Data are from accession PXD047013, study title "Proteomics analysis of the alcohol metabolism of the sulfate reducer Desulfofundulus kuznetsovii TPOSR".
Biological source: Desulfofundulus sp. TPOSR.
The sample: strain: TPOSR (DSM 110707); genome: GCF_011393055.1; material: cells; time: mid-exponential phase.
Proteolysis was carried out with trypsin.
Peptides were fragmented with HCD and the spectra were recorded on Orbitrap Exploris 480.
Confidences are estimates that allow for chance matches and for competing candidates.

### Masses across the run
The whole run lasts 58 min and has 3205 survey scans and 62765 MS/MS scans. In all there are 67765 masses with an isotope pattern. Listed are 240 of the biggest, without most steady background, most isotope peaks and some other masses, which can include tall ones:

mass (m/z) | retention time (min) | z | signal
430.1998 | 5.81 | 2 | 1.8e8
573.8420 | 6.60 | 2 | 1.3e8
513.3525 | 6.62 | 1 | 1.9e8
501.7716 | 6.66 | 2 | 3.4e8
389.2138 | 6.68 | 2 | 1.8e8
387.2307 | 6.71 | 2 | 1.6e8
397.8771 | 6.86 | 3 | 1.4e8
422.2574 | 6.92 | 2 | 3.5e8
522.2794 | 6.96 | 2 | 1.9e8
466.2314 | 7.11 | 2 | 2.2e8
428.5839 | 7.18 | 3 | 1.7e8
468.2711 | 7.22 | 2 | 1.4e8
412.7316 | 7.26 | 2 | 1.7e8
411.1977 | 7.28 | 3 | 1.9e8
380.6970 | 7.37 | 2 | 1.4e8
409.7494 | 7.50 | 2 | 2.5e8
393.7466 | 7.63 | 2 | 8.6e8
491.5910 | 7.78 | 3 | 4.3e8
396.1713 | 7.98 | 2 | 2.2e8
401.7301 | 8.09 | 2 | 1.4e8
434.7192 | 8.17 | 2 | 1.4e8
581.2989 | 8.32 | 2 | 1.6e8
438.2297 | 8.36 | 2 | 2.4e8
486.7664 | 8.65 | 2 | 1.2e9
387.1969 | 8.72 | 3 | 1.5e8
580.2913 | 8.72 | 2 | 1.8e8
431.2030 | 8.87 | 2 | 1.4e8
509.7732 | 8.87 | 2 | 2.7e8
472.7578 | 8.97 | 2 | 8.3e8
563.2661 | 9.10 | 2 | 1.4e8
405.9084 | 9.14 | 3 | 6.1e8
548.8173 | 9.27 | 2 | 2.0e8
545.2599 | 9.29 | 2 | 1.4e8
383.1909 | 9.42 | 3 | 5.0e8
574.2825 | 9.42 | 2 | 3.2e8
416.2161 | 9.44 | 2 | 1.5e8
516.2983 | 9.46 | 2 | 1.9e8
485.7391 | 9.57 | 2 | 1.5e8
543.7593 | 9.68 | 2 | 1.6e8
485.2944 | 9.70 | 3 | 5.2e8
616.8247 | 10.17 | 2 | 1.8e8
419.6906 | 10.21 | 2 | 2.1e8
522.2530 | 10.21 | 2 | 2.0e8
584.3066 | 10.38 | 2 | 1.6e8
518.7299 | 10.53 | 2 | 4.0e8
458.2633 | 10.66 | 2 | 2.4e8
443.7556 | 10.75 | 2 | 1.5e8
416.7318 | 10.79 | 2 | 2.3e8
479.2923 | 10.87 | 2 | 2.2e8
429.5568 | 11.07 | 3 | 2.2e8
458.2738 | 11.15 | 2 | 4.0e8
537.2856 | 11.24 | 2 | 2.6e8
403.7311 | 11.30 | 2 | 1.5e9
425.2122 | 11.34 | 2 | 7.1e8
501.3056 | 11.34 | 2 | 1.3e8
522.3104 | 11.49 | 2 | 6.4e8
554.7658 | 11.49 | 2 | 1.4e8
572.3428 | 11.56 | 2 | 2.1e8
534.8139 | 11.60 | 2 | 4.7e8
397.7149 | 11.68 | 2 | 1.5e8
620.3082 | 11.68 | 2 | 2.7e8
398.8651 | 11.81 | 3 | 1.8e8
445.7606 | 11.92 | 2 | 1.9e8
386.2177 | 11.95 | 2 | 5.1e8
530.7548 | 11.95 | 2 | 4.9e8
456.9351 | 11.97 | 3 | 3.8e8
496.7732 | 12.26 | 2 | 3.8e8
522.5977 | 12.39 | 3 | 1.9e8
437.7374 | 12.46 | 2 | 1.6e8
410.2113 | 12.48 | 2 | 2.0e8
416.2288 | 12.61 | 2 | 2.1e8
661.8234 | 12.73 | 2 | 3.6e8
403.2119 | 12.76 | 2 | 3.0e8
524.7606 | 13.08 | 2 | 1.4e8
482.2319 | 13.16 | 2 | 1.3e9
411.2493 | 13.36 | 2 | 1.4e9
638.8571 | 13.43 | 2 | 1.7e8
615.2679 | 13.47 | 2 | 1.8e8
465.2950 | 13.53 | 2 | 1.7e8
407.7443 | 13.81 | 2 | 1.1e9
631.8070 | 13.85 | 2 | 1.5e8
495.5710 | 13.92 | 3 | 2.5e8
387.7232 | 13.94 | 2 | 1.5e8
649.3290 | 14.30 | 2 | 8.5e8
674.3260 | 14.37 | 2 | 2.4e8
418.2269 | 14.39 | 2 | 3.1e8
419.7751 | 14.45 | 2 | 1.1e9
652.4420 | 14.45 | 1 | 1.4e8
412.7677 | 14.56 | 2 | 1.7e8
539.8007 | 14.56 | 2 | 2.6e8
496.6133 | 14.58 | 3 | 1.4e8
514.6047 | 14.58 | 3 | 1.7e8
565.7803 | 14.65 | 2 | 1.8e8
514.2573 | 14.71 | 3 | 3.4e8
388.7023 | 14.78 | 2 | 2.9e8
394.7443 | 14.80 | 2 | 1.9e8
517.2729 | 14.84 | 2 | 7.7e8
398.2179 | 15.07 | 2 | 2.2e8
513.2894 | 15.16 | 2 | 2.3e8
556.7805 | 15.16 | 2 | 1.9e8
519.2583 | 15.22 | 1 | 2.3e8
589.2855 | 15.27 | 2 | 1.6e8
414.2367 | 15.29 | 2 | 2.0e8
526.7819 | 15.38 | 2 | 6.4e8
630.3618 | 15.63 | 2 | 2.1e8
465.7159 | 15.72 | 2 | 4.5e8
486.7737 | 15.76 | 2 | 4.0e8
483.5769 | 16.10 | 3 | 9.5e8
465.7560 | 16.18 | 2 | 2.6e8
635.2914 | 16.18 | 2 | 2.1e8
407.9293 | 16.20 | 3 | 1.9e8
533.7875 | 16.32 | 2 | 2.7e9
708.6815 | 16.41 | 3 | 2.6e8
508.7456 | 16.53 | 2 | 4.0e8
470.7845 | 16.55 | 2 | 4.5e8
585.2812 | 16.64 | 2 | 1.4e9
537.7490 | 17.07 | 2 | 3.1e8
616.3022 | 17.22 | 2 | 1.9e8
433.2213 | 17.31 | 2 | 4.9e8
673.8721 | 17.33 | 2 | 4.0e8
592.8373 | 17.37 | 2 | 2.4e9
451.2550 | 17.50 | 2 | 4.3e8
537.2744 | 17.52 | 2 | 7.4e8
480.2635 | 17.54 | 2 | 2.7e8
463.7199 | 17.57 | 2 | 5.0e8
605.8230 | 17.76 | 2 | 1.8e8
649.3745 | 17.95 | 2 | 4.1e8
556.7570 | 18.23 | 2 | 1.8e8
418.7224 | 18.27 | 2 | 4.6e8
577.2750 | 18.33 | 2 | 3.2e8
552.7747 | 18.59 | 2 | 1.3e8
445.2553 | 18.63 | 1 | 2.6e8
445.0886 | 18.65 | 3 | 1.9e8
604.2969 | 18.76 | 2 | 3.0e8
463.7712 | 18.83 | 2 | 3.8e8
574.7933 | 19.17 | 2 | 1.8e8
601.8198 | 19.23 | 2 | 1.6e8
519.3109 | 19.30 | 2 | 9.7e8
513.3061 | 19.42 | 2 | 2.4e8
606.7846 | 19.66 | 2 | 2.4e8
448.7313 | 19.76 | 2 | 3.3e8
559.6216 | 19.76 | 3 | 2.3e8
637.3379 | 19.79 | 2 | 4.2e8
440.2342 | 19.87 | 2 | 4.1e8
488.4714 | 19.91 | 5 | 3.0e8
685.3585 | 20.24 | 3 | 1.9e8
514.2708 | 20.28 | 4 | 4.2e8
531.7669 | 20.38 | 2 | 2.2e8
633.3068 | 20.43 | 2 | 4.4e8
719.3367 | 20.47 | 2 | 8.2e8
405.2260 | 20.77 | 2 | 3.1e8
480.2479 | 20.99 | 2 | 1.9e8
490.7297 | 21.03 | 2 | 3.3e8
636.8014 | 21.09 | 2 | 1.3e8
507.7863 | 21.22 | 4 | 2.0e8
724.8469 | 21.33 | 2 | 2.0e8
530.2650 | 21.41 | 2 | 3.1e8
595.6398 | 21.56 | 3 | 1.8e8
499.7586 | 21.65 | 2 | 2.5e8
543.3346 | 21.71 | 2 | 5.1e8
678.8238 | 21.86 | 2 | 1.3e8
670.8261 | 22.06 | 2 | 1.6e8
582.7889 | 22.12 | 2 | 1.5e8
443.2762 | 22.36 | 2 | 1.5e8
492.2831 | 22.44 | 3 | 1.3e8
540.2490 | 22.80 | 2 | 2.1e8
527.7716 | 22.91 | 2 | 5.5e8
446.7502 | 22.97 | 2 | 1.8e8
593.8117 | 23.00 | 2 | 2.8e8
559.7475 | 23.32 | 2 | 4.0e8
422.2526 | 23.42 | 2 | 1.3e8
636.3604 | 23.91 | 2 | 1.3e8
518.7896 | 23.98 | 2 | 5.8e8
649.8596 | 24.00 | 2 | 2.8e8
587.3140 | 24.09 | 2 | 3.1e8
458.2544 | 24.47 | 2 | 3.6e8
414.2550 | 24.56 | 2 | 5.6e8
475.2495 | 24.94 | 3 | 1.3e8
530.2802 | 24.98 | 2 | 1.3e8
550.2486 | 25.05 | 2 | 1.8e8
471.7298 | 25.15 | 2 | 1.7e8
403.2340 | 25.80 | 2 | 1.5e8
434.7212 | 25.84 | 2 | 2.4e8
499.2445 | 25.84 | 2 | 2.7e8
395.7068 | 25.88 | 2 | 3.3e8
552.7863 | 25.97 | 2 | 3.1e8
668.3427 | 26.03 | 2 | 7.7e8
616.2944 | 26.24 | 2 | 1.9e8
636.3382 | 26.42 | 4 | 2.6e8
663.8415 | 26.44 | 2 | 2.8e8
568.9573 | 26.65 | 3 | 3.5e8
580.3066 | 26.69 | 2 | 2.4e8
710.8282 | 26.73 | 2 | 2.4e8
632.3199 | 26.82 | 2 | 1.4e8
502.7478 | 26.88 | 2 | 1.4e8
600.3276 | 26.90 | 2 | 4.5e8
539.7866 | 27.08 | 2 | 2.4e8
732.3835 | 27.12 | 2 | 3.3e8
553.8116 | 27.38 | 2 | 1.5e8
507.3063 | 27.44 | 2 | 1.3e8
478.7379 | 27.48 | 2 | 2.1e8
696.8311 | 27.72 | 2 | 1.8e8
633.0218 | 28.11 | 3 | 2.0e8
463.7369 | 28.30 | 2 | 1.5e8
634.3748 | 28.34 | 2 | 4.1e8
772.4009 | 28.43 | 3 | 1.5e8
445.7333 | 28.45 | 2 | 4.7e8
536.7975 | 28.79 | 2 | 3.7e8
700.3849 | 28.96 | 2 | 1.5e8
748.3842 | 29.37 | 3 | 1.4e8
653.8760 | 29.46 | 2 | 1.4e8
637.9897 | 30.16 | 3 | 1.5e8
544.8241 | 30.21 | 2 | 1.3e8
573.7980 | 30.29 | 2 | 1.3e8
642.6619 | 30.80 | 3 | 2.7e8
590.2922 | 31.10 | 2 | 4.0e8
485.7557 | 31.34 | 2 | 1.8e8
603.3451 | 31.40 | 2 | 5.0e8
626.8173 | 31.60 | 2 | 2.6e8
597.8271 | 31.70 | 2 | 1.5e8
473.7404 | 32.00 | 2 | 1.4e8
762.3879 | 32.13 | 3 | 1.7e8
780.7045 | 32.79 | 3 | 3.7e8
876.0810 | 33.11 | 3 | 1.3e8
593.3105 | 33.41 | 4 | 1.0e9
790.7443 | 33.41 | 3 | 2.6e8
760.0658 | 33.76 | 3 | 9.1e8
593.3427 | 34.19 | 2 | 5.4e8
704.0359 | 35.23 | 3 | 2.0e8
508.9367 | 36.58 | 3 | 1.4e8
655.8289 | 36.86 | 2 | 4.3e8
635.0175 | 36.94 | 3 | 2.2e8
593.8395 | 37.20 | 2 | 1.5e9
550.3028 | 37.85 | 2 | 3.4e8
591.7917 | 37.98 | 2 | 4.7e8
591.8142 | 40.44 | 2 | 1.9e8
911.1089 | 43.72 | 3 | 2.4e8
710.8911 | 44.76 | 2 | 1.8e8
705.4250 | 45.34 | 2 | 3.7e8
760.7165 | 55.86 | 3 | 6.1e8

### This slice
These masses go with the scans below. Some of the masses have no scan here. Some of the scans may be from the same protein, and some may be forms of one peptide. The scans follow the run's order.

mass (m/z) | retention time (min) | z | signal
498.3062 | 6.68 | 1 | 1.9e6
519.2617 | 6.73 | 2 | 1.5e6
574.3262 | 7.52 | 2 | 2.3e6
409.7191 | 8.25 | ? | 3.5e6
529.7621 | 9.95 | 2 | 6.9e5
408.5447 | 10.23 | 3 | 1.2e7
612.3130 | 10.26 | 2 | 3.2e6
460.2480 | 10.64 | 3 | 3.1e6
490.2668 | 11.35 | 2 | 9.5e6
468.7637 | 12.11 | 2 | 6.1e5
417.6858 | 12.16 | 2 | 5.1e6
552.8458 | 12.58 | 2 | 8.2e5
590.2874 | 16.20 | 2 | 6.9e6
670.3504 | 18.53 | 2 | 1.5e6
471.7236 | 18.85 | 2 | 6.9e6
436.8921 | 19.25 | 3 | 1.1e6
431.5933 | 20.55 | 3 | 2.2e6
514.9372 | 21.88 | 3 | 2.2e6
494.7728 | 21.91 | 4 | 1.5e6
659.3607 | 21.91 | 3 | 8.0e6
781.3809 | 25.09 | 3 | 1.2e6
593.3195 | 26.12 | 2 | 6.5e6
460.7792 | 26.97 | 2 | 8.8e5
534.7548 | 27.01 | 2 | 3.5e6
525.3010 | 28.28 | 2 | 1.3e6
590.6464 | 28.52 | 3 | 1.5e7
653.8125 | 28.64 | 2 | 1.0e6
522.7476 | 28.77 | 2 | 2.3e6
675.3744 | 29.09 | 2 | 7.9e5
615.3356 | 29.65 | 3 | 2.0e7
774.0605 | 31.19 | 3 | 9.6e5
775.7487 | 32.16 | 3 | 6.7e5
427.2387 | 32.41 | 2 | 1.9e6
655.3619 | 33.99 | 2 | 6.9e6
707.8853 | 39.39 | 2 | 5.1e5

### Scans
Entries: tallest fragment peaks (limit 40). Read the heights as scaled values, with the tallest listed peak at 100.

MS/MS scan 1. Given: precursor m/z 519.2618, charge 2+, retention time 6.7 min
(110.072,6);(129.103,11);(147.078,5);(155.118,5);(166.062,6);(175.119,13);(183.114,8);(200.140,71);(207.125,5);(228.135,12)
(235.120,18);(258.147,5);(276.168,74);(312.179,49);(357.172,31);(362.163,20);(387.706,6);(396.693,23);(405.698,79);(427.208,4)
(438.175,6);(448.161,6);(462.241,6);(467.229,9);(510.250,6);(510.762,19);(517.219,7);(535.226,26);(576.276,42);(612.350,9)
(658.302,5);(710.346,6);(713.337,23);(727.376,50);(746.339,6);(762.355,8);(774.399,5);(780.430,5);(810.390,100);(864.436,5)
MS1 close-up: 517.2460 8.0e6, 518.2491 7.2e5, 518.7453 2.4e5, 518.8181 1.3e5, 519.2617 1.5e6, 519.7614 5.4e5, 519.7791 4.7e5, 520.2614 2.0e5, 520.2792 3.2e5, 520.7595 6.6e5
Call: NLPHGQDTR (0.99)
Interpreted peaks:
175.119	y1
276.168	y2
576.276	y5
713.337	y6
357.172	y6 2+
810.390	y7
405.698	y7 2+
228.135	b2
762.355	b7
396.693	y7-H2O 2+
200.140	a2
207.125	int. PH-CO
235.120	int. PH
438.175	int. HGQD
535.226	int. PHGQD
110.072	imm H

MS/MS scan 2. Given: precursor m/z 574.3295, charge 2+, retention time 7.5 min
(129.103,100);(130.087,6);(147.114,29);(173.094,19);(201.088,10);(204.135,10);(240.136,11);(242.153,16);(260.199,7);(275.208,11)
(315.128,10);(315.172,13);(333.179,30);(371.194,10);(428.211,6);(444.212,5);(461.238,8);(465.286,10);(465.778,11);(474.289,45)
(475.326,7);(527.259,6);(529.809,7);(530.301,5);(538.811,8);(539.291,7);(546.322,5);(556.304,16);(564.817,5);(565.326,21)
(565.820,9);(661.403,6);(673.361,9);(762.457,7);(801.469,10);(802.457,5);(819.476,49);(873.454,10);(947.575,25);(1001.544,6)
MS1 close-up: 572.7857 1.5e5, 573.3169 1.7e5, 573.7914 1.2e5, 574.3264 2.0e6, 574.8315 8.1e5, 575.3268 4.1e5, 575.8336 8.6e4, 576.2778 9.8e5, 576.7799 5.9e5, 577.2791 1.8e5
Call: AEKGTWTVKK (0.99)
Interpreted peaks:
147.114	y1
275.208	y2
475.326	y4
661.403	y5
762.457	y6
819.476	y7
947.575	y8
474.289	y8 2+
538.811	y9 2+
201.088	b2
873.454	b8
1001.544	b9
129.103	y1-H2O
130.087	y1-NH3
801.469	y7-H2O
802.457	y7-NH3
465.286	y8-H2O 2+
465.778	y8-NH3 2+
529.809	y9-H2O 2+
530.301	y9-NH3 2+
173.094	a2
565.326	precursor-H2O 2+
565.820	precursor-NH3 2+

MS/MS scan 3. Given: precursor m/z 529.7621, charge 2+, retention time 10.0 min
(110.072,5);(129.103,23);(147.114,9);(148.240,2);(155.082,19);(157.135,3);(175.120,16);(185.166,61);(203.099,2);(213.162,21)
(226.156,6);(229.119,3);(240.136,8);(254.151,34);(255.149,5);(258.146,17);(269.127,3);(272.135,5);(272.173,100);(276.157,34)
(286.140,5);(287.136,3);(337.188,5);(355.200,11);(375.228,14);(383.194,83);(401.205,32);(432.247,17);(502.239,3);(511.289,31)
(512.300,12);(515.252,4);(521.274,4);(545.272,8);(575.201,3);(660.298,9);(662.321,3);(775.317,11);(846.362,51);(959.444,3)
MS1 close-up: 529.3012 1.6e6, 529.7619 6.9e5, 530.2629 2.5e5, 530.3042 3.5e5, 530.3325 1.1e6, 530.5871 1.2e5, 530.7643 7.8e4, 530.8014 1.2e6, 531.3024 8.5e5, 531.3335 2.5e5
Call: VIADDSADPR (0.99)
Interpreted peaks:
175.120	y1
272.173	y2
545.272	y5
660.298	y6
775.317	y7
846.362	y8
959.444	y9
213.162	b2
255.149	y2-NH3
185.166	a2

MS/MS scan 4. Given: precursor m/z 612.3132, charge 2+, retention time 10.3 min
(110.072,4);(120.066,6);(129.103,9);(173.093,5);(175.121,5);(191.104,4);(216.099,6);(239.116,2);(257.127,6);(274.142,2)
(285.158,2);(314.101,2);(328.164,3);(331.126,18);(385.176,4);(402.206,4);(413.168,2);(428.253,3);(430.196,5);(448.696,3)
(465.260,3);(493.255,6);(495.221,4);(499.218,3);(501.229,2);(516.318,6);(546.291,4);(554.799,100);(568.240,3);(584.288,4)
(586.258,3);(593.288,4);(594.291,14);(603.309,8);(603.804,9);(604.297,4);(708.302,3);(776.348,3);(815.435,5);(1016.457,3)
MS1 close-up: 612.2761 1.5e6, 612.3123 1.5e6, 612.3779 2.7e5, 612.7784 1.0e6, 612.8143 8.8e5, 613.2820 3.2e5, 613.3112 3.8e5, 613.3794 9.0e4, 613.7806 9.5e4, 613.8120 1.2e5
Call: DHRSPDEVLR (0.95)
Interpreted peaks:
175.121	y1
516.318	y4
815.435	y7
554.799	y9 2+
593.288	b5
708.302	b6
546.291	y9-NH3 2+
603.309	precursor-H2O 2+
603.804	precursor-NH3 2+
110.072	imm H

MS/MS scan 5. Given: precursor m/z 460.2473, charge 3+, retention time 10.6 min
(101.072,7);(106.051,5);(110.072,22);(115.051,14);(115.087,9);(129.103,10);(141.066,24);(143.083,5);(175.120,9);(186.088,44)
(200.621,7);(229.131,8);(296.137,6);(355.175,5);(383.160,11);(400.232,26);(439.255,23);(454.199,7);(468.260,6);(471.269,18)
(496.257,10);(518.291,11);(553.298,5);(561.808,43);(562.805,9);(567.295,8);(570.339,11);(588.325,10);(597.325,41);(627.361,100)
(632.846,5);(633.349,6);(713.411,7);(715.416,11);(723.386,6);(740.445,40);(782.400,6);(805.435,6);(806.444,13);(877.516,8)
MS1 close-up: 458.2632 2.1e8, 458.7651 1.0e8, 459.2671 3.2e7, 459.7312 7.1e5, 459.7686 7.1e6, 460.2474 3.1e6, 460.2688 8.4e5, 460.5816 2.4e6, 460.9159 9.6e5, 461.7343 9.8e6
Call: GGAASGTHIGVAPGAR (0.99)
Interpreted peaks:
175.120	y1
400.232	y4
200.621	y4 2+
471.269	y5
570.339	y6
627.361	y7
740.445	y8
439.255	y9 2+
518.291	y11 2+
561.808	y12 2+
597.325	y13 2+
632.846	y14 2+
115.051	b2
186.088	b3
567.295	b14 2+
229.131	y2-NH3
553.298	y12-NH3 2+
588.325	y13-H2O 2+
115.087	int. AA-CO
143.083	int. AA
296.137	int. GTH
110.072	imm H
633.349	y14 2+ isotope

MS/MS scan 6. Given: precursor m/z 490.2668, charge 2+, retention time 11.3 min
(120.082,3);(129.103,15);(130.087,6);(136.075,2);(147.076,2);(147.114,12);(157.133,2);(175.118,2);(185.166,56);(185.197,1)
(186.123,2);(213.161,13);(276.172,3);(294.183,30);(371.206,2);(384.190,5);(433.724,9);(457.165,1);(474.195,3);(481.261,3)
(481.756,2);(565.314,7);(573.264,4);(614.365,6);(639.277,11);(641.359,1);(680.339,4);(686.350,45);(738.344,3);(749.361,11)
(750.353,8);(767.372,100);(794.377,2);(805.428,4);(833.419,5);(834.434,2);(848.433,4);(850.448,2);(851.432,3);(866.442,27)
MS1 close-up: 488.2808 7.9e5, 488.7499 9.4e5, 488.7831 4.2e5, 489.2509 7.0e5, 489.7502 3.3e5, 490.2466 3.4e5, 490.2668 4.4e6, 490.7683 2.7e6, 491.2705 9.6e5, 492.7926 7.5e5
Call: LVSDRDFK (0.99)
Interpreted peaks:
147.114	y1
294.183	y2
565.314	y4
680.339	y5
767.372	y6
384.190	y6 2+
866.442	y7
433.724	y7 2+
213.161	b2
686.350	b6
833.419	b7
129.103	y1-H2O
130.087	y1-NH3
276.172	y2-H2O
749.361	y6-H2O
848.433	y7-H2O
185.166	a2
805.428	a7
481.261	precursor-H2O 2+
481.756	precursor-NH3 2+
474.195	int. SDRD
120.082	imm F

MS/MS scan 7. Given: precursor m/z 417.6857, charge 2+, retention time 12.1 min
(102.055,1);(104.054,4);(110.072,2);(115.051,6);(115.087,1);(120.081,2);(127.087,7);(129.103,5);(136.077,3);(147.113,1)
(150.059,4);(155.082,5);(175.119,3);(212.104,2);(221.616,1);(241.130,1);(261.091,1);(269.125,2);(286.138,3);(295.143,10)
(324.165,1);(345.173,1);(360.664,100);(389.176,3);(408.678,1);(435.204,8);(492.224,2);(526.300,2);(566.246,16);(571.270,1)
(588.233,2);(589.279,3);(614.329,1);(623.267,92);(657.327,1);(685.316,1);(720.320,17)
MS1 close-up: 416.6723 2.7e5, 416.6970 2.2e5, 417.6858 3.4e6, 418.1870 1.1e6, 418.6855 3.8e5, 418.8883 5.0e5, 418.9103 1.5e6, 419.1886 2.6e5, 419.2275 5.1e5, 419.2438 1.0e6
Call: GGPGMREM (0.99)
Interpreted peaks:
150.059	y1
435.204	y3
566.246	y4
623.267	y5
720.320	y6
360.664	y6 2+
389.176	y7 2+
115.051	b2
212.104	b3
269.125	b4
685.316	b7
261.091	y2-H2O
241.130	a4
408.678	precursor-H2O 2+
127.087	int. GP-CO
155.082	int. GP
345.173	int. GMR
571.270	int. PGMRE
102.055	imm E
104.054	imm M

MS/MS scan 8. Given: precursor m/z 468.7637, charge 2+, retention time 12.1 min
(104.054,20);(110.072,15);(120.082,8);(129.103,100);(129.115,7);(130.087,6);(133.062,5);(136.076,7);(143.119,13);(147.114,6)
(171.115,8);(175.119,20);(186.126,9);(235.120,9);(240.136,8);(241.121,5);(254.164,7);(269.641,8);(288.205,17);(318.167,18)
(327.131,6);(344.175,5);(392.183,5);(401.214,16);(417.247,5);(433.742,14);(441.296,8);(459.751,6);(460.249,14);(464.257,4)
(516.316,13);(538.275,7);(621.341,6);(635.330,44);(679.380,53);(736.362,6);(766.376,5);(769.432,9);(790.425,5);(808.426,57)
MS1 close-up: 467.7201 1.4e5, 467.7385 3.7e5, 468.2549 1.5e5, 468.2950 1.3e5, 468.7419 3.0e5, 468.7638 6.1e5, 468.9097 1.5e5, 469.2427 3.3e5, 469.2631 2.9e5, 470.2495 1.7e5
Call: KEYVEIR (0.99)
Interpreted peaks:
175.119	y1
288.205	y2
417.247	y3
516.316	y4
679.380	y5
808.426	y6
240.136	b2-H2O
241.121	b2-NH3
460.249	precursor-NH3 2+
392.183	int. EYV
129.115	imm R
136.076	imm Y

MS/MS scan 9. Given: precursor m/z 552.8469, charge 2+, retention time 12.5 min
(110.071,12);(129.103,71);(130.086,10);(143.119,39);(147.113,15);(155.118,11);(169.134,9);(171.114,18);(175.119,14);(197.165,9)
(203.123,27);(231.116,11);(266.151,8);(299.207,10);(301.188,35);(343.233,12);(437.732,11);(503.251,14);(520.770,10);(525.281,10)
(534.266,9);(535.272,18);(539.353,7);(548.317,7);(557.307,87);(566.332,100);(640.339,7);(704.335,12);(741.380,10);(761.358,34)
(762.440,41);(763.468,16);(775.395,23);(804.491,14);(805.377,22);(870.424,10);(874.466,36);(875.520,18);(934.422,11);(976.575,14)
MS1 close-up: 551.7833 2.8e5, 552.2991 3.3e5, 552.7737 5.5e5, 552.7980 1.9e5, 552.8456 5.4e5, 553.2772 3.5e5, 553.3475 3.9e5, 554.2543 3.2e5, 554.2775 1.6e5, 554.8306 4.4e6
Call: KTLPVPPAPGK (0.99)
Interpreted peaks:
147.113	y1
301.188	y3
566.332	y6
762.440	y8
875.520	y9
976.575	y10
343.233	b3
539.353	b5
804.491	b8
129.103	y1-H2O
130.086	y1-NH3
266.151	int. PPA

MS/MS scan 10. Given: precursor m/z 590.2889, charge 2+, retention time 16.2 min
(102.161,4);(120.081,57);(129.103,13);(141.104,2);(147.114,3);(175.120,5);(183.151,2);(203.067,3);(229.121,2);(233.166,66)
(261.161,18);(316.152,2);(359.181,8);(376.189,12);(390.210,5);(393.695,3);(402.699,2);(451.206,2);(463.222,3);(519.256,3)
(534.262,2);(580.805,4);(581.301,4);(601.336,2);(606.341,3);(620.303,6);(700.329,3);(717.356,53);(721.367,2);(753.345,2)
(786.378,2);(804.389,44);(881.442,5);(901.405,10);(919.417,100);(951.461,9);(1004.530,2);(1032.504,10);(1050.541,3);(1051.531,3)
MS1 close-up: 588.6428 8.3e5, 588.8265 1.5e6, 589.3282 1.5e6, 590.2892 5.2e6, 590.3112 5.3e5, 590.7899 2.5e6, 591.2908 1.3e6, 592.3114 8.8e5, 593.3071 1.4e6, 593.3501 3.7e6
Call: FLDSPTENTR (0.99)
Interpreted peaks:
175.120	y1
390.210	y3
519.256	y4
620.303	y5
717.356	y6
359.181	y6 2+
804.389	y7
402.699	y7 2+
919.417	y8
1032.504	y9
261.161	b2
376.189	b3
463.222	b4
700.329	y6-NH3
786.378	y7-H2O
393.695	y7-H2O 2+
901.405	y8-H2O
451.206	y8-H2O 2+
233.166	a2
203.067	int. DS
229.121	int. LD
316.152	int. LDS
120.081	imm F

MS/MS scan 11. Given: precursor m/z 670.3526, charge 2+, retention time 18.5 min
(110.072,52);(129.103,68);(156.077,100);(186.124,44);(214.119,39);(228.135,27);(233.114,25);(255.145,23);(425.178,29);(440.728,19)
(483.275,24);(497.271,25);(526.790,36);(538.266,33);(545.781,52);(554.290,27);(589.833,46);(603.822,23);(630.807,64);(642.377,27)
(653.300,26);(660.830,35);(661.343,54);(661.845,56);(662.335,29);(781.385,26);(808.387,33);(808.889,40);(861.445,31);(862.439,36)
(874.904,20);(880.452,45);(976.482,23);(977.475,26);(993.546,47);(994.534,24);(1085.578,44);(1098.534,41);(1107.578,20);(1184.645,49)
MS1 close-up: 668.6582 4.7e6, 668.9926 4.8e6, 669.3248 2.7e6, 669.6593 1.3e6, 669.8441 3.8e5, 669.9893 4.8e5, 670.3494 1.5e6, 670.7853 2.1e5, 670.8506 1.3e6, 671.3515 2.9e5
Call: GTEHLDKVINVD (0.99)
Interpreted peaks:
233.114	y2
526.790	y9 2+
425.178	b4
538.266	b5
653.300	b6
781.385	b7
880.452	b8
440.728	b8 2+
993.546	b9
497.271	b9 2+
1107.578	b10
554.290	b10 2+
603.822	b11 2+
862.439	b8-H2O
545.781	b10-NH3 2+
661.343	precursor-H2O 2+
661.845	precursor-NH3 2+
186.124	int. NV-CO
214.119	int. NV
228.135	int. IN
110.072	imm H

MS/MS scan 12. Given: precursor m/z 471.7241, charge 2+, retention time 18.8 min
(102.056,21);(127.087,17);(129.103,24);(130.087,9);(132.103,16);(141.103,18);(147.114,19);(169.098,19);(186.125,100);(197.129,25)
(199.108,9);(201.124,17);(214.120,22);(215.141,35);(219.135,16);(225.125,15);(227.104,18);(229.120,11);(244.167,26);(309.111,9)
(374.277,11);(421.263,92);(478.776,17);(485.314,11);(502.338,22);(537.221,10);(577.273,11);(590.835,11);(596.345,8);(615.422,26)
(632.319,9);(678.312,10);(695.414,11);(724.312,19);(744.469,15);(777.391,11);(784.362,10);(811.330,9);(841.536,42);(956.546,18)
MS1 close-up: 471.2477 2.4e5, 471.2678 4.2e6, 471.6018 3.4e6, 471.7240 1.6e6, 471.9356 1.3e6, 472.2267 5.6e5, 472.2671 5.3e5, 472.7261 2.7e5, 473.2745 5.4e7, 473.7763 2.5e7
Call: TGDRFM[Oxidation]SL (0.75) / other (0.25)
Interpreted peaks:
132.103	y1
219.135	y2
784.362	y6
577.273	b5
724.312	b6
811.330	b7
201.124	y2-H2O
777.391	y7-CH4SO

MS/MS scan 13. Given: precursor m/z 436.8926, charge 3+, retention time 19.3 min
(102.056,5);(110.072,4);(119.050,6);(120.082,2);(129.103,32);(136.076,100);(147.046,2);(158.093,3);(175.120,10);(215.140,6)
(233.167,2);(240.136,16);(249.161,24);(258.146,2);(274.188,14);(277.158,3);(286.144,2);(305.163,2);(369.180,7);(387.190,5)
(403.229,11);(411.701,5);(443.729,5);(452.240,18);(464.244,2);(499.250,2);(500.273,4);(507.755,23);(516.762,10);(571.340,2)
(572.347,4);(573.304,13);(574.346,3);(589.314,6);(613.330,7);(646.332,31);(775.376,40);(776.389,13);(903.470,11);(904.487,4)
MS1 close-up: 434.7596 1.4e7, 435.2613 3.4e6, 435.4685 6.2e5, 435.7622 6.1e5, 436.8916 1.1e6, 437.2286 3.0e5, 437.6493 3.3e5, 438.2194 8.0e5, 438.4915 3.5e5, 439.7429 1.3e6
Call: YLEKEGWEVR (0.99)
Interpreted peaks:
175.120	y1
274.188	y2
403.229	y3
589.314	y4
646.332	y5
775.376	y6
903.470	y7
452.240	y7 2+
516.762	y8 2+
573.304	y9 2+
277.158	b2
158.093	y1-NH3
443.729	y7-NH3 2+
507.755	y8-H2O 2+
249.161	a2
240.136	int. EK-H2O
258.146	int. EK
369.180	int. EKE-H2O
387.190	int. EKE
500.273	int. LEKE
102.056	imm E
136.076	imm Y

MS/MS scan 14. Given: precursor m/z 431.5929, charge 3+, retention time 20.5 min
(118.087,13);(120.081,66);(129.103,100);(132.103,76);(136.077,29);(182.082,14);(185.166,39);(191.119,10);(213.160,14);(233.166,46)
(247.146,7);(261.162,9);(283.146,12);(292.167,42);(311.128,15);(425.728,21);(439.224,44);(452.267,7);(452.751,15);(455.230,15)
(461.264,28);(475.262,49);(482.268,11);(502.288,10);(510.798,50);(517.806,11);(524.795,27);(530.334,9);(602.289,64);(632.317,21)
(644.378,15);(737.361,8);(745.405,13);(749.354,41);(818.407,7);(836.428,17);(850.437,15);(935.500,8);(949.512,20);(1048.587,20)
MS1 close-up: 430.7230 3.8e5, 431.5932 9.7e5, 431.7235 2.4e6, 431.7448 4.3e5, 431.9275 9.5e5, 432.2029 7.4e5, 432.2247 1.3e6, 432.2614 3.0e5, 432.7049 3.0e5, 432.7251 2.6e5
Call: LVEHKQDVVIL (0.99)
Interpreted peaks:
132.103	y1
213.160	b2
850.437	b7
425.728	b7 2+
949.512	b8
475.262	b8 2+
1048.587	b9
524.795	b9 2+
185.166	a2

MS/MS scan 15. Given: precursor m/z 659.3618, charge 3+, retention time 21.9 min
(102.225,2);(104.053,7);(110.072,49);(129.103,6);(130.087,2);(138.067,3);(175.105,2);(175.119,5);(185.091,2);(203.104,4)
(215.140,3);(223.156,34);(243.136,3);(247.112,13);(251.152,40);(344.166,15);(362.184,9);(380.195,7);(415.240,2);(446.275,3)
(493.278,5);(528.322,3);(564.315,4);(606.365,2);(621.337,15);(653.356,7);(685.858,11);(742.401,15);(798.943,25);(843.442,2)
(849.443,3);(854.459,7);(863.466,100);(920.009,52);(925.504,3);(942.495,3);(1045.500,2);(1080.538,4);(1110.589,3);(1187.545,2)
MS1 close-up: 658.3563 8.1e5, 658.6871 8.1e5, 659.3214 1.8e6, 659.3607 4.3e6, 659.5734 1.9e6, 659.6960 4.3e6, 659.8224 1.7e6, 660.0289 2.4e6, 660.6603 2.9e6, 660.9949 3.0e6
Call: HLELIENPAVREETVAR (0.99)
Interpreted peaks:
175.119	y1
446.275	y4
564.315	y10 2+
621.337	y11 2+
685.858	y12 2+
742.401	y13 2+
798.943	y14 2+
863.466	y15 2+
920.009	y16 2+
251.152	b2
380.195	b3
493.278	b4
606.365	b5
849.443	b7
843.442	y7-NH3
1110.589	y10-NH3
854.459	y15-H2O 2+
362.184	b3-H2O
223.156	a2
653.356	precursor-H2O 3+
215.140	int. LE-CO
243.136	int. LE
110.072	imm H

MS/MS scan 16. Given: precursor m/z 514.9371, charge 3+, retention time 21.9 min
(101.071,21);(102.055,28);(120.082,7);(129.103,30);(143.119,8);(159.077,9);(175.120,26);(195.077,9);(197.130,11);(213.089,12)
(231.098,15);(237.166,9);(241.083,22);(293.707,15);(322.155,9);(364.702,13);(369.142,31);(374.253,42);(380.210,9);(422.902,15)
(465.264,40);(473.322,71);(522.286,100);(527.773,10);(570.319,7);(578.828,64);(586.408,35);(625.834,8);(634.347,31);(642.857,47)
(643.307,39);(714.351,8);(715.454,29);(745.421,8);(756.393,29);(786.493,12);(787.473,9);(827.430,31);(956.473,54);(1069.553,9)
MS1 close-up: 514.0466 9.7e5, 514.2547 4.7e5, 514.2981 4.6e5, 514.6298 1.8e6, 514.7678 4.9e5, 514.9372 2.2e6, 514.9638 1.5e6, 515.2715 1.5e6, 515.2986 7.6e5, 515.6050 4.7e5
Call: EEQINGLLEEGRR (0.99)
Interpreted peaks:
175.120	y1
380.210	y6 2+
465.264	y8 2+
522.286	y9 2+
578.828	y10 2+
642.857	y11 2+
570.319	y10-NH3 2+
634.347	y11-NH3 2+
241.083	b2-H2O
369.142	b3-H2O
102.055	a1
231.098	a2
101.071	imm Q

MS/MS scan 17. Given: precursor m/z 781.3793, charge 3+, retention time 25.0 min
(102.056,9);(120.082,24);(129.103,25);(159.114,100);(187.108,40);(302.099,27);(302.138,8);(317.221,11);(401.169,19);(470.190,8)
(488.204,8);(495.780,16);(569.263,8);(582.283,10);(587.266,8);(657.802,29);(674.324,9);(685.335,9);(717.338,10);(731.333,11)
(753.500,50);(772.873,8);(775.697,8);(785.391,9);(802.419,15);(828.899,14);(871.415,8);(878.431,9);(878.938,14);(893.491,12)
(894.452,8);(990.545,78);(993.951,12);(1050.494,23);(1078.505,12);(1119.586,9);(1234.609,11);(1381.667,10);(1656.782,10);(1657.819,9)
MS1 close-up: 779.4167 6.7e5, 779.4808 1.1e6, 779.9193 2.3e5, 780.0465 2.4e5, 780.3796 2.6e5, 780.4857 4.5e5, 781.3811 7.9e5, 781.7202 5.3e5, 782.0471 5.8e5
Call: SVDGEVVSSTFDEPPENHVKVA (0.99)
Interpreted peaks:
317.221	y3
159.114	y3 2+
893.491	y8
990.545	y9
495.780	y9 2+
1119.586	y10
1234.609	y11
1381.667	y12
785.391	y14 2+
1656.782	y15
828.899	y15 2+
878.431	y16 2+
1078.505	y20 2+
187.108	b2
302.138	b3
488.204	b5
587.266	b6
470.190	b5-H2O
569.263	b6-H2O
775.697	precursor-NH3 3+
302.099	int. DGE
401.169	int. VDGE
102.056	imm E
120.082	imm F
878.938	y16 2+ isotope

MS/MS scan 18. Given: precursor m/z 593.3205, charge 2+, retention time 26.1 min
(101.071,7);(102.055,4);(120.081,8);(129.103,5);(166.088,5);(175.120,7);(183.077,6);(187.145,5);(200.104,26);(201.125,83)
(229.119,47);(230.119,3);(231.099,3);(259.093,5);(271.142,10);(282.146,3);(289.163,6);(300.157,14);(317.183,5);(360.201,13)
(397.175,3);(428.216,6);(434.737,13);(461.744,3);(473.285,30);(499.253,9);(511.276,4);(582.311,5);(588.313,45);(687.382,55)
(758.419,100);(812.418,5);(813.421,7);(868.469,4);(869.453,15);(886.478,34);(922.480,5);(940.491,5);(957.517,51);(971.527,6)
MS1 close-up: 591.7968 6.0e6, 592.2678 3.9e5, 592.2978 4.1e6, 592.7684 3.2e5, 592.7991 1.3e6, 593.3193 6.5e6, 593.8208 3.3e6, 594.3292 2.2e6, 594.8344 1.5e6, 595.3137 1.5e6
Call: DIAQAVDLANR (0.99)
Interpreted peaks:
175.120	y1
289.163	y2
360.201	y3
473.285	y4
588.313	y5
687.382	y6
758.419	y7
886.478	y8
957.517	y9
229.119	b2
300.157	b3
428.216	b4
499.253	b5
868.469	y8-H2O
869.453	y8-NH3
434.737	y8-H2O 2+
940.491	y9-NH3
282.146	b3-H2O
201.125	a2
200.104	int. AQ
271.142	int. AQA
101.071	imm Q

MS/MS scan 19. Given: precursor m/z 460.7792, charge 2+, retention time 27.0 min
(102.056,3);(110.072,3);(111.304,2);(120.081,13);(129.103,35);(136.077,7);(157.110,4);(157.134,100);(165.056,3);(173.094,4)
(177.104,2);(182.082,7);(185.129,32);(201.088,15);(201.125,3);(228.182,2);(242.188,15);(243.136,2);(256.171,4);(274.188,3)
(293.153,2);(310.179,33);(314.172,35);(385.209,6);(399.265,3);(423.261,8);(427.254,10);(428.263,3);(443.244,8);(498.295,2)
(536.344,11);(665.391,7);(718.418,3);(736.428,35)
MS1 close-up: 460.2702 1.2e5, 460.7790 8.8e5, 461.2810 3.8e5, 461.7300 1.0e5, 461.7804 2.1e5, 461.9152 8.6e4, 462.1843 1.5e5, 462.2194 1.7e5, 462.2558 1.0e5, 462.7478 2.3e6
Call: AIAEIIKY (0.99)
Interpreted peaks:
182.082	y1
310.179	y2
423.261	y3
536.344	y4
665.391	y5
736.428	y6
185.129	b2
385.209	b4
498.295	b5
293.153	y2-NH3
718.418	y6-H2O
157.134	a2
173.094	int. AE-CO
201.088	int. AE
242.188	int. IK
243.136	int. EI
314.172	int. IAE
427.254	int. IAEI
102.056	imm E
136.077	imm Y

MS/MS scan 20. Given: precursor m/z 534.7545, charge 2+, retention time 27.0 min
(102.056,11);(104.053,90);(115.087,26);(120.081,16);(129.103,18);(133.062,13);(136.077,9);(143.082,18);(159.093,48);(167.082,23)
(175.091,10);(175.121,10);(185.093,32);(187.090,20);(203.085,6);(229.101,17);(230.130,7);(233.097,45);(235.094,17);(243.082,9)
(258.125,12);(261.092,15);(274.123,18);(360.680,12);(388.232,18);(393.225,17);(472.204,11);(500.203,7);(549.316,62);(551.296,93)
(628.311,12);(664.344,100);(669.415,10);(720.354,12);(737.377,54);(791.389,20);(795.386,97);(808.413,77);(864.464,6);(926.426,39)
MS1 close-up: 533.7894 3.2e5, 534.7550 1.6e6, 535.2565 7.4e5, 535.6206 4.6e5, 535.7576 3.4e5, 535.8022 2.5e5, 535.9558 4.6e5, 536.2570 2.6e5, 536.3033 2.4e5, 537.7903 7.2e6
Call: AAMMDGVFAR (0.99)
Interpreted peaks:
175.121	y1
393.225	y3
549.316	y5
664.344	y6
795.386	y7
926.426	y8
143.082	b2
274.123	b3
115.087	a2
175.091	int. AM-CO
203.085	int. AM
104.053	imm M
120.081	imm F

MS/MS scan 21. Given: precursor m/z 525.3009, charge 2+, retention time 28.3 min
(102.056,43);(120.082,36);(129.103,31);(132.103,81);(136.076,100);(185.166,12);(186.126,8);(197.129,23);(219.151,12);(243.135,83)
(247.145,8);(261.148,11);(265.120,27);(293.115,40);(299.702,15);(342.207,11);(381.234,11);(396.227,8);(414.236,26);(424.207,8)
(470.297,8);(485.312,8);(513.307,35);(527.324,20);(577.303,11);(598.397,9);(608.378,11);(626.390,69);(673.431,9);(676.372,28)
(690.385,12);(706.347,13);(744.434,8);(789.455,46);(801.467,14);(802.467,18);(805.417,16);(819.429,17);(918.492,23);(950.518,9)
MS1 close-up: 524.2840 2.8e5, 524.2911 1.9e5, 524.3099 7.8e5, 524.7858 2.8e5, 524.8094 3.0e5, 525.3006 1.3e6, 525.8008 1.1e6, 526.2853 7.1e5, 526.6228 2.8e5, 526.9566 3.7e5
Call: VGKEVIYEL (0.99)
Interpreted peaks:
132.103	y1
261.148	y2
424.207	y3
950.518	y8
414.236	b4
513.307	b5
626.390	b6
789.455	b7
918.492	b8
243.135	y2-H2O
396.227	b4-H2O
608.378	b6-H2O
129.103	a2
485.312	a5
598.397	a6
186.126	int. GK
265.120	int. YE-CO
293.115	int. YE
342.207	int. EVI
470.297	int. KEVI
102.056	imm E
136.076	imm Y

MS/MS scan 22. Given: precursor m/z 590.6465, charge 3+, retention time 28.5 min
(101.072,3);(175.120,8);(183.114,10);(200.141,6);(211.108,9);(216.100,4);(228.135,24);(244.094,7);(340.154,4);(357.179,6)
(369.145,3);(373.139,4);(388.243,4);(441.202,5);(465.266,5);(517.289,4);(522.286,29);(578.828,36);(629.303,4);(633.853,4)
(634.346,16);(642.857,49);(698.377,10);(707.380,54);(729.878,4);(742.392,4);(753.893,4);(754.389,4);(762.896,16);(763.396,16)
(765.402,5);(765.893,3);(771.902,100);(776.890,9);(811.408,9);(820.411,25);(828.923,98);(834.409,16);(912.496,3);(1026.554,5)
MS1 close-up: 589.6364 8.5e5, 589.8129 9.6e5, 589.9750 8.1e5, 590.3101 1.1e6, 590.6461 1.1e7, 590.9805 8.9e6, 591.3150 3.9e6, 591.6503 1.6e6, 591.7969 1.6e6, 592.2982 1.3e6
Compared with scan 16, this peptide measures about 227.13 Da heavier. Shared peaks include scan 16's y1, y8 2+, y9 2+, y10 2+ and y11 2+.
Call: INEEQINGLLEEGRR (0.99)
Interpreted peaks:
175.120	y1
388.243	y3
517.289	y4
465.266	y8 2+
522.286	y9 2+
578.828	y10 2+
642.857	y11 2+
707.380	y12 2+
771.902	y13 2+
828.923	y14 2+
228.135	b2
357.179	b3
629.303	y5-NH3
742.392	y6-NH3
912.496	y8-NH3
633.853	y11-H2O 2+
634.346	y11-NH3 2+
698.377	y12-H2O 2+
762.896	y13-H2O 2+
820.411	y14-NH3 2+
211.108	b2-NH3
340.154	b3-NH3
200.141	a2
216.100	int. NE-CO
244.094	int. NE
373.139	int. NEE
101.072	imm Q
763.396	y13-H2O 2+ isotope

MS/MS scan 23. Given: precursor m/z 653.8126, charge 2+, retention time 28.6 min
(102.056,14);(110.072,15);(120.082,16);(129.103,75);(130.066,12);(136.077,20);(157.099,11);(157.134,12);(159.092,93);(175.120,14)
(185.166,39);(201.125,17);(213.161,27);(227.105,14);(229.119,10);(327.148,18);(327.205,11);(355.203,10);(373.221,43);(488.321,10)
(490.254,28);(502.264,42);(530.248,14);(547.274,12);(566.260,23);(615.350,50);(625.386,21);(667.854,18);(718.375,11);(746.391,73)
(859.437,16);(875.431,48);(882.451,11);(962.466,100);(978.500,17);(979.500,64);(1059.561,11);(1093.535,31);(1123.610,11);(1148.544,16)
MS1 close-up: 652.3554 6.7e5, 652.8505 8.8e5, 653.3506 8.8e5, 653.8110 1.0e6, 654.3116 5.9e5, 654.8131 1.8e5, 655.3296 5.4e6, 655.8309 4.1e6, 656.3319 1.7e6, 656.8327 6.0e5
Call: GTWSEMIEPTR (0.99)
Interpreted peaks:
175.120	y1
373.221	y3
502.264	y4
615.350	y5
746.391	y6
875.431	y7
962.466	y8
1148.544	y9
566.260	y9-NH3 2+
327.148	b3-H2O
227.105	int. EP
102.056	imm E
159.092	imm W

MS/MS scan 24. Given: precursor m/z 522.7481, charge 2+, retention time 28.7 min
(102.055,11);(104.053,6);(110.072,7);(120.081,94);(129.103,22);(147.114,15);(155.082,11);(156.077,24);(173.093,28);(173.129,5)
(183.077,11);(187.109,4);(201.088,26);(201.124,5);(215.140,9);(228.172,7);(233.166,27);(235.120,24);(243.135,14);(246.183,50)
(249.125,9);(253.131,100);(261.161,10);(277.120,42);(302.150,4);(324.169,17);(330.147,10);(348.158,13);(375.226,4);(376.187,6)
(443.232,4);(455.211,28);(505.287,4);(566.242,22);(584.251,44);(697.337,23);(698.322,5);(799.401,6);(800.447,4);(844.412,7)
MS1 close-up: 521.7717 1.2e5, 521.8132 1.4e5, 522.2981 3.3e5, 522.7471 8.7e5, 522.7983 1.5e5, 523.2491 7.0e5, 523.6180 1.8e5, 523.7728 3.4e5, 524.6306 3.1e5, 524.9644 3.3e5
Call: EAFLEMAPH (0.99)
Interpreted peaks:
156.077	y1
253.131	y2
324.169	y3
455.211	y4
584.251	y5
697.337	y6
844.412	y7
201.088	b2
348.158	b3
235.120	y2-H2O
566.242	y5-H2O
183.077	b2-H2O
330.147	b3-H2O
443.232	b4-H2O
102.055	a1
173.093	a2
215.140	int. LE-CO
233.166	int. FL-CO
243.135	int. LE
261.161	int. FL
104.053	imm M
110.072	imm H
120.081	imm F

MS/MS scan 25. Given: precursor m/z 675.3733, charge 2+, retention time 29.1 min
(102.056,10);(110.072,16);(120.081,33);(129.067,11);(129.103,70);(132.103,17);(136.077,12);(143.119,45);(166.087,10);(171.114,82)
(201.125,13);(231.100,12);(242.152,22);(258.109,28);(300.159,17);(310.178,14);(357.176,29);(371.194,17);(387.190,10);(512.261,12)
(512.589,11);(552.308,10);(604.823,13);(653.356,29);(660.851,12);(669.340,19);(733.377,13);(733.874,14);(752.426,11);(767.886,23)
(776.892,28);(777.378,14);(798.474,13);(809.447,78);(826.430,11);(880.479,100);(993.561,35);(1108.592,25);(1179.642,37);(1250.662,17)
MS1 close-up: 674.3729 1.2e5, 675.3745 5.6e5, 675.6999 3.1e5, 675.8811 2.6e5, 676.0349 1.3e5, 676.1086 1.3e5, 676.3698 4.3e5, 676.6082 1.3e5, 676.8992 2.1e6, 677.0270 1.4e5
Call: VAADLAGVTEIYK (0.99)
Interpreted peaks:
310.178	y2
552.308	y4
653.356	y5
752.426	y6
809.447	y7
880.479	y8
993.561	y9
1108.592	y10
1179.642	y11
1250.662	y12
171.114	b2
242.152	b3
357.176	b4
129.103	y1-H2O
143.119	a2
129.067	int. AG
201.125	int. VT
231.100	int. TE
258.109	int. AAD
300.159	int. ADL
371.194	int. AADL
387.190	int. GVTE
102.056	imm E
136.077	imm Y

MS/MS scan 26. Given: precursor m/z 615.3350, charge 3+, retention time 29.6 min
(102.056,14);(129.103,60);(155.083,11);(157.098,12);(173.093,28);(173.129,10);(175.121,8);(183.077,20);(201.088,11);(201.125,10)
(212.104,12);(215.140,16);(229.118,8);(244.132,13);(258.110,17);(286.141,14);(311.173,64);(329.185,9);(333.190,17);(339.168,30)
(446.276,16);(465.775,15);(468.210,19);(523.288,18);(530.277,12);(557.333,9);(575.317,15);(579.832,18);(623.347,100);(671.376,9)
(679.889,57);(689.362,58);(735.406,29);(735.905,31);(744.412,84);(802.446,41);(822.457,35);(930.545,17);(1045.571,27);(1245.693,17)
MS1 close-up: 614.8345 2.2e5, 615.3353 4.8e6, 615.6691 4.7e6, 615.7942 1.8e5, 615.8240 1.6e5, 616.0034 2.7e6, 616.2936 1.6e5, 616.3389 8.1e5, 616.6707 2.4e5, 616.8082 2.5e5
Call: EAGVEISLDKINEISAR (0.99)
Interpreted peaks:
175.121	y1
333.190	y3
446.276	y4
575.317	y5
689.362	y6
802.446	y7
930.545	y8
465.775	y8 2+
1045.571	y9
523.288	y9 2+
579.832	y10 2+
1245.693	y11
623.347	y11 2+
679.889	y12 2+
744.412	y13 2+
822.457	y15 2+
201.088	b2
258.110	b3
671.376	y12-NH3 2+
735.406	y13-H2O 2+
735.905	y13-NH3 2+
183.077	b2-H2O
339.168	b4-H2O
468.210	b5-H2O
102.056	a1
173.093	a2
129.103	int. GV-CO
157.098	int. GV
173.129	int. IS-CO
201.125	int. IS
229.118	int. VE
244.132	int. DK
286.141	int. GVE

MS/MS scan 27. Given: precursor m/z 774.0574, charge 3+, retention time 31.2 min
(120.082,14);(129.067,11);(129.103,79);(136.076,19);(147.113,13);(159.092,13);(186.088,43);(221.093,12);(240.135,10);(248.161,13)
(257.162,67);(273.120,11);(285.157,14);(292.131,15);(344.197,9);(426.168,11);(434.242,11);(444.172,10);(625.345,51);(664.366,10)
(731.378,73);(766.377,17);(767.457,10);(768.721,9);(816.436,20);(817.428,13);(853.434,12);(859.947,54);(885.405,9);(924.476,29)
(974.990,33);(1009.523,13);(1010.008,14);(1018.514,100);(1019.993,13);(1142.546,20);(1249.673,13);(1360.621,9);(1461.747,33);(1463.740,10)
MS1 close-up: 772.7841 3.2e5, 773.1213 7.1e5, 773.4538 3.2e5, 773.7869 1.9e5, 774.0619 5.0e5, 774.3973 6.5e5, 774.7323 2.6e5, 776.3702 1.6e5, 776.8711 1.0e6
Call: GAGVSTESGIPDFRSPGTGLWTK (0.90)
Interpreted peaks:
147.113	y1
248.161	y2
434.242	y3
1249.673	y11
625.345	y11 2+
1461.747	y13
731.378	y13 2+
816.436	y15 2+
859.947	y16 2+
924.476	y17 2+
974.990	y18 2+
1018.514	y19 2+
129.067	b2
186.088	b3
285.157	b4
129.103	y1-H2O
344.197	y6-H2O 2+
1010.008	y19-NH3 2+
257.162	a4
120.082	imm F
159.092	imm W

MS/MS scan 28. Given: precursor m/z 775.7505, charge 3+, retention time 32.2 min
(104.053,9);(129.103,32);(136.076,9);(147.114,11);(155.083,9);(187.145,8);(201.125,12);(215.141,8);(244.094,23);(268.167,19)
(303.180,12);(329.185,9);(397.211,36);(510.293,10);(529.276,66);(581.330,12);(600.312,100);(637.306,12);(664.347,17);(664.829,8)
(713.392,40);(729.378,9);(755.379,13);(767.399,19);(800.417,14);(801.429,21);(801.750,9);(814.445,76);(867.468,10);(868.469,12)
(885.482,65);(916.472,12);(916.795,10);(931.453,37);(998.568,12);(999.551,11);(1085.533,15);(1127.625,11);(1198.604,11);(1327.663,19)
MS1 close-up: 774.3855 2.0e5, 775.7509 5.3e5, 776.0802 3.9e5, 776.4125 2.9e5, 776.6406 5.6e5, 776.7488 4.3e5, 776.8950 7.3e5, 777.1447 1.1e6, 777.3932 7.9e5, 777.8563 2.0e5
Call: VSKDLGEAMPGLEIATIAPEQR (0.99)
Interpreted peaks:
303.180	y2
529.276	y4
600.312	y5
713.392	y6
814.445	y7
885.482	y8
998.568	y9
1127.625	y10
729.378	b7
800.417	b8
931.453	b9
1085.533	b11
1198.604	b12
1327.663	b13
867.468	y8-H2O
155.083	int. PG
187.145	int. TI-CO
215.141	int. TI
268.167	int. PGL
397.211	int. PGLE
510.293	int. PGLEI
581.330	int. PGLEIA
104.053	imm M

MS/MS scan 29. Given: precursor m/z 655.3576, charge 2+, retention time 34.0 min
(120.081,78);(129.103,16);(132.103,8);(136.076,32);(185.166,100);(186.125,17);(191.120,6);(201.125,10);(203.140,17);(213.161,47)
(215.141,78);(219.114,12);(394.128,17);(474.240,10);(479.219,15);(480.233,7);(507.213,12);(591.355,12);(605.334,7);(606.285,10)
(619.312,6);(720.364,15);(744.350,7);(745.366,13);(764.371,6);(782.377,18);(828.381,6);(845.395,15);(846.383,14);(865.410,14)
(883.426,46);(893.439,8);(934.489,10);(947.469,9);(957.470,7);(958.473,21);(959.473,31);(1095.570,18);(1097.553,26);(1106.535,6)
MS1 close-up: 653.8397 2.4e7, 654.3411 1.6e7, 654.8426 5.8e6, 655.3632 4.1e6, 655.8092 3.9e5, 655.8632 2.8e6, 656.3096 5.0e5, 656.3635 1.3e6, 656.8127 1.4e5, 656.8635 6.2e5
Call: IVYDDIKFTPV (0.99)
Interpreted peaks:
215.141	y2
591.355	y5
934.489	y8
1097.553	y9
213.161	b2
606.285	b5
1095.570	b9
185.166	a2
394.128	int. YDD
507.213	int. YDDI
120.081	imm F
136.076	imm Y

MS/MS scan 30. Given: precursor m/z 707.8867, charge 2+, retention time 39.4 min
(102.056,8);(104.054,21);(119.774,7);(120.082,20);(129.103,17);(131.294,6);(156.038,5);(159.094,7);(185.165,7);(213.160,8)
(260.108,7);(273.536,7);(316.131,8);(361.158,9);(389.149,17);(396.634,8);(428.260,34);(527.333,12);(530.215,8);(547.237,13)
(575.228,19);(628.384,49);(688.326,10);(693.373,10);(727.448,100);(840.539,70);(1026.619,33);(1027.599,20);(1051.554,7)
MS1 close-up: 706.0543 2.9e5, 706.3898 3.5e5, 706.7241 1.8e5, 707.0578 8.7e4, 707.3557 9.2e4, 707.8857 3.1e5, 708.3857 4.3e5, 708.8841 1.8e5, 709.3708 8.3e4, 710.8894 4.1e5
Call: AGMEWIVTVPGVR (0.99)
Interpreted peaks:
428.260	y4
527.333	y5
628.384	y6
727.448	y7
840.539	y8
1026.619	y9
260.108	b3
389.149	b4
575.228	b5
688.326	b6
361.158	a4
547.237	a5
185.165	int. IV-CO
213.160	int. IV
316.131	int. EW
102.056	imm E
104.054	imm M
159.094	imm W

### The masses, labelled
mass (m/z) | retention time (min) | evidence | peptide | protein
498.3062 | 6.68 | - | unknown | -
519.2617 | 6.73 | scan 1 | NLPHGQDTR | Predicted ATPase of the ABC class (A0A1M6BNC2)
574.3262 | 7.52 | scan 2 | AEKGTWTVKK | pdxS
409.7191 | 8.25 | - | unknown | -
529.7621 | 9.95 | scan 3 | VIADDSADPR | hisD
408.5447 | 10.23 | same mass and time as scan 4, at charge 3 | DHRSPDEVLR | Iron-only hydrogenase maturation protein HydG (A0A1M6ENG3)
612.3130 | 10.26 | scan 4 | DHRSPDEVLR | Iron-only hydrogenase maturation protein HydG (A0A1M6ENG3)
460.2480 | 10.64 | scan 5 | GGAASGTHIGVAPGAR | Bacillopeptidase F (A0A1M6LPT4)
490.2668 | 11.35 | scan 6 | LVSDRDFK | Iron-only hydrogenase maturation protein HydG (A0A1M6ENG3)
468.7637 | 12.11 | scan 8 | KEYVEIR | Predicted ATPase of the ABC class (A0A1M6BNC2)
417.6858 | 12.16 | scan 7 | GGPGMREM | ilvD
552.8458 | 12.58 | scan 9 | KTLPVPPAPGK | Bacillopeptidase F (A0A1M6LPT4)
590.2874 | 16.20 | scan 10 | FLDSPTENTR | Bacillopeptidase F (A0A1M6LPT4)
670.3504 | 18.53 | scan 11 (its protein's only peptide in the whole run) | GTEHLDKVINVD | uvrA (rests on one peptide)
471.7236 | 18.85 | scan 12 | TGDRFM[Oxidation]SL (uncertain) | Iron-only hydrogenase maturation protein HydG (A0A1M6ENG3), if the peptide is right
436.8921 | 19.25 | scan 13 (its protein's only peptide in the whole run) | YLEKEGWEVR | Stage 0 sporulation protein A homolog (A0A1M6C007) (rests on one peptide)
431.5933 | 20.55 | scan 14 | LVEHKQDVVIL | rho
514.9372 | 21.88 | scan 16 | EEQINGLLEEGRR | Iron-only hydrogenase maturation protein HydG (A0A1M6ENG3)
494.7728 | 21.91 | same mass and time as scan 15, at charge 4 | HLELIENPAVREETVAR | Iron-only hydrogenase maturation protein HydG (A0A1M6ENG3)
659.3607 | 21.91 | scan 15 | HLELIENPAVREETVAR | Iron-only hydrogenase maturation protein HydG (A0A1M6ENG3)
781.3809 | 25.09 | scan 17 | SVDGEVVSSTFDEPPENHVKVA | rho
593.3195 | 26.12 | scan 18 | DIAQAVDLANR | hisD
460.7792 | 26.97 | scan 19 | AIAEIIKY | Predicted ATPase of the ABC class (A0A1M6BNC2)
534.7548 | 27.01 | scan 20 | AAMMDGVFAR | Xaa-Pro aminopeptidase (A0A1M6ALP3)
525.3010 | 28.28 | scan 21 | VGKEVIYEL | Bacillopeptidase F (A0A1M6LPT4)
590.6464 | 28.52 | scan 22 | INEEQINGLLEEGRR | Iron-only hydrogenase maturation protein HydG (A0A1M6ENG3)
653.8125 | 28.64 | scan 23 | GTWSEMIEPTR | Bacillopeptidase F (A0A1M6LPT4)
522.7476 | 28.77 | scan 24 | EAFLEMAPH | hisD
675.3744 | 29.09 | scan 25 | VAADLAGVTEIYK | hisD
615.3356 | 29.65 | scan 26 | EAGVEISLDKINEISAR | ilvD
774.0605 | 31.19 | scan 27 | GAGVSTESGIPDFRSPGTGLWTK | protein acetyllysine N-acetyltransferase (A0A6N7ILX5)
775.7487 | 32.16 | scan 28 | VSKDLGEAMPGLEIATIAPEQR | pdxS
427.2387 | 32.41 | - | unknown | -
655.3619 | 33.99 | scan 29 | IVYDDIKFTPV | Bacillopeptidase F (A0A1M6LPT4)
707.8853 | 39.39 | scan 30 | AGMEWIVTVPGVR | Bacillopeptidase F (A0A1M6LPT4)

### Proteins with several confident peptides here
- Scans 1, 8 and 19: 3 peptides of Predicted ATPase of the ABC class (SAMN02745219_00454, A0A1M6BNC2, Desulfofundulus thermosubterraneus). These scans cover residues 124-130, 313-321 and 499-506 of its 572 residues.
- Scans 2 and 28: 2 peptides of Pyridoxal 5'-phosphate synthase subunit PdxS (pdxS, A0A1M6LG50, Desulfofundulus thermosubterraneus). These scans cover residues 2-11 and 267-288 of its 294 residues.
- Scans 3, 18, 24 and 25: 4 peptides of Histidinol dehydrogenase (hisD, A0A1M6IUS5, Desulfofundulus thermosubterraneus). These scans cover residues 171-183, 238-247, 310-320 and 396-404 of its 435 residues.
- Scans 4, 6, 15, 16 and 22: 5 peptides of Iron-only hydrogenase maturation protein HydG (SAMN02745219_01259, A0A1M6ENG3, Desulfofundulus thermosubterraneus). These scans cover residues 9-23, 287-294, 363-372 and 441-457 of its 470 residues. Scan 12 may belong here too.
- Scans 5, 9, 10, 21, 23, 29 and 30: 7 peptides of Bacillopeptidase F (SAMN02745219_03208, A0A1M6LPT4, Desulfofundulus thermosubterraneus). These scans cover residues 31-41, 159-167, 176-186, 323-338, 357-369, 379-389 and 933-942 of its 1304 residues.
- Scans 7 and 26: 2 peptides of Dihydroxy-acid dehydratase (ilvD, A0A1M6E5L9, Desulfofundulus thermosubterraneus). These scans cover residues 280-296 and 436-443 of its 552 residues.
- Scans 14 and 17: 2 peptides of Transcription termination factor Rho (rho, A0A1M6KCL8, Desulfofundulus thermosubterraneus). These scans cover residues 207-228 and 238-248 of its 428 residues.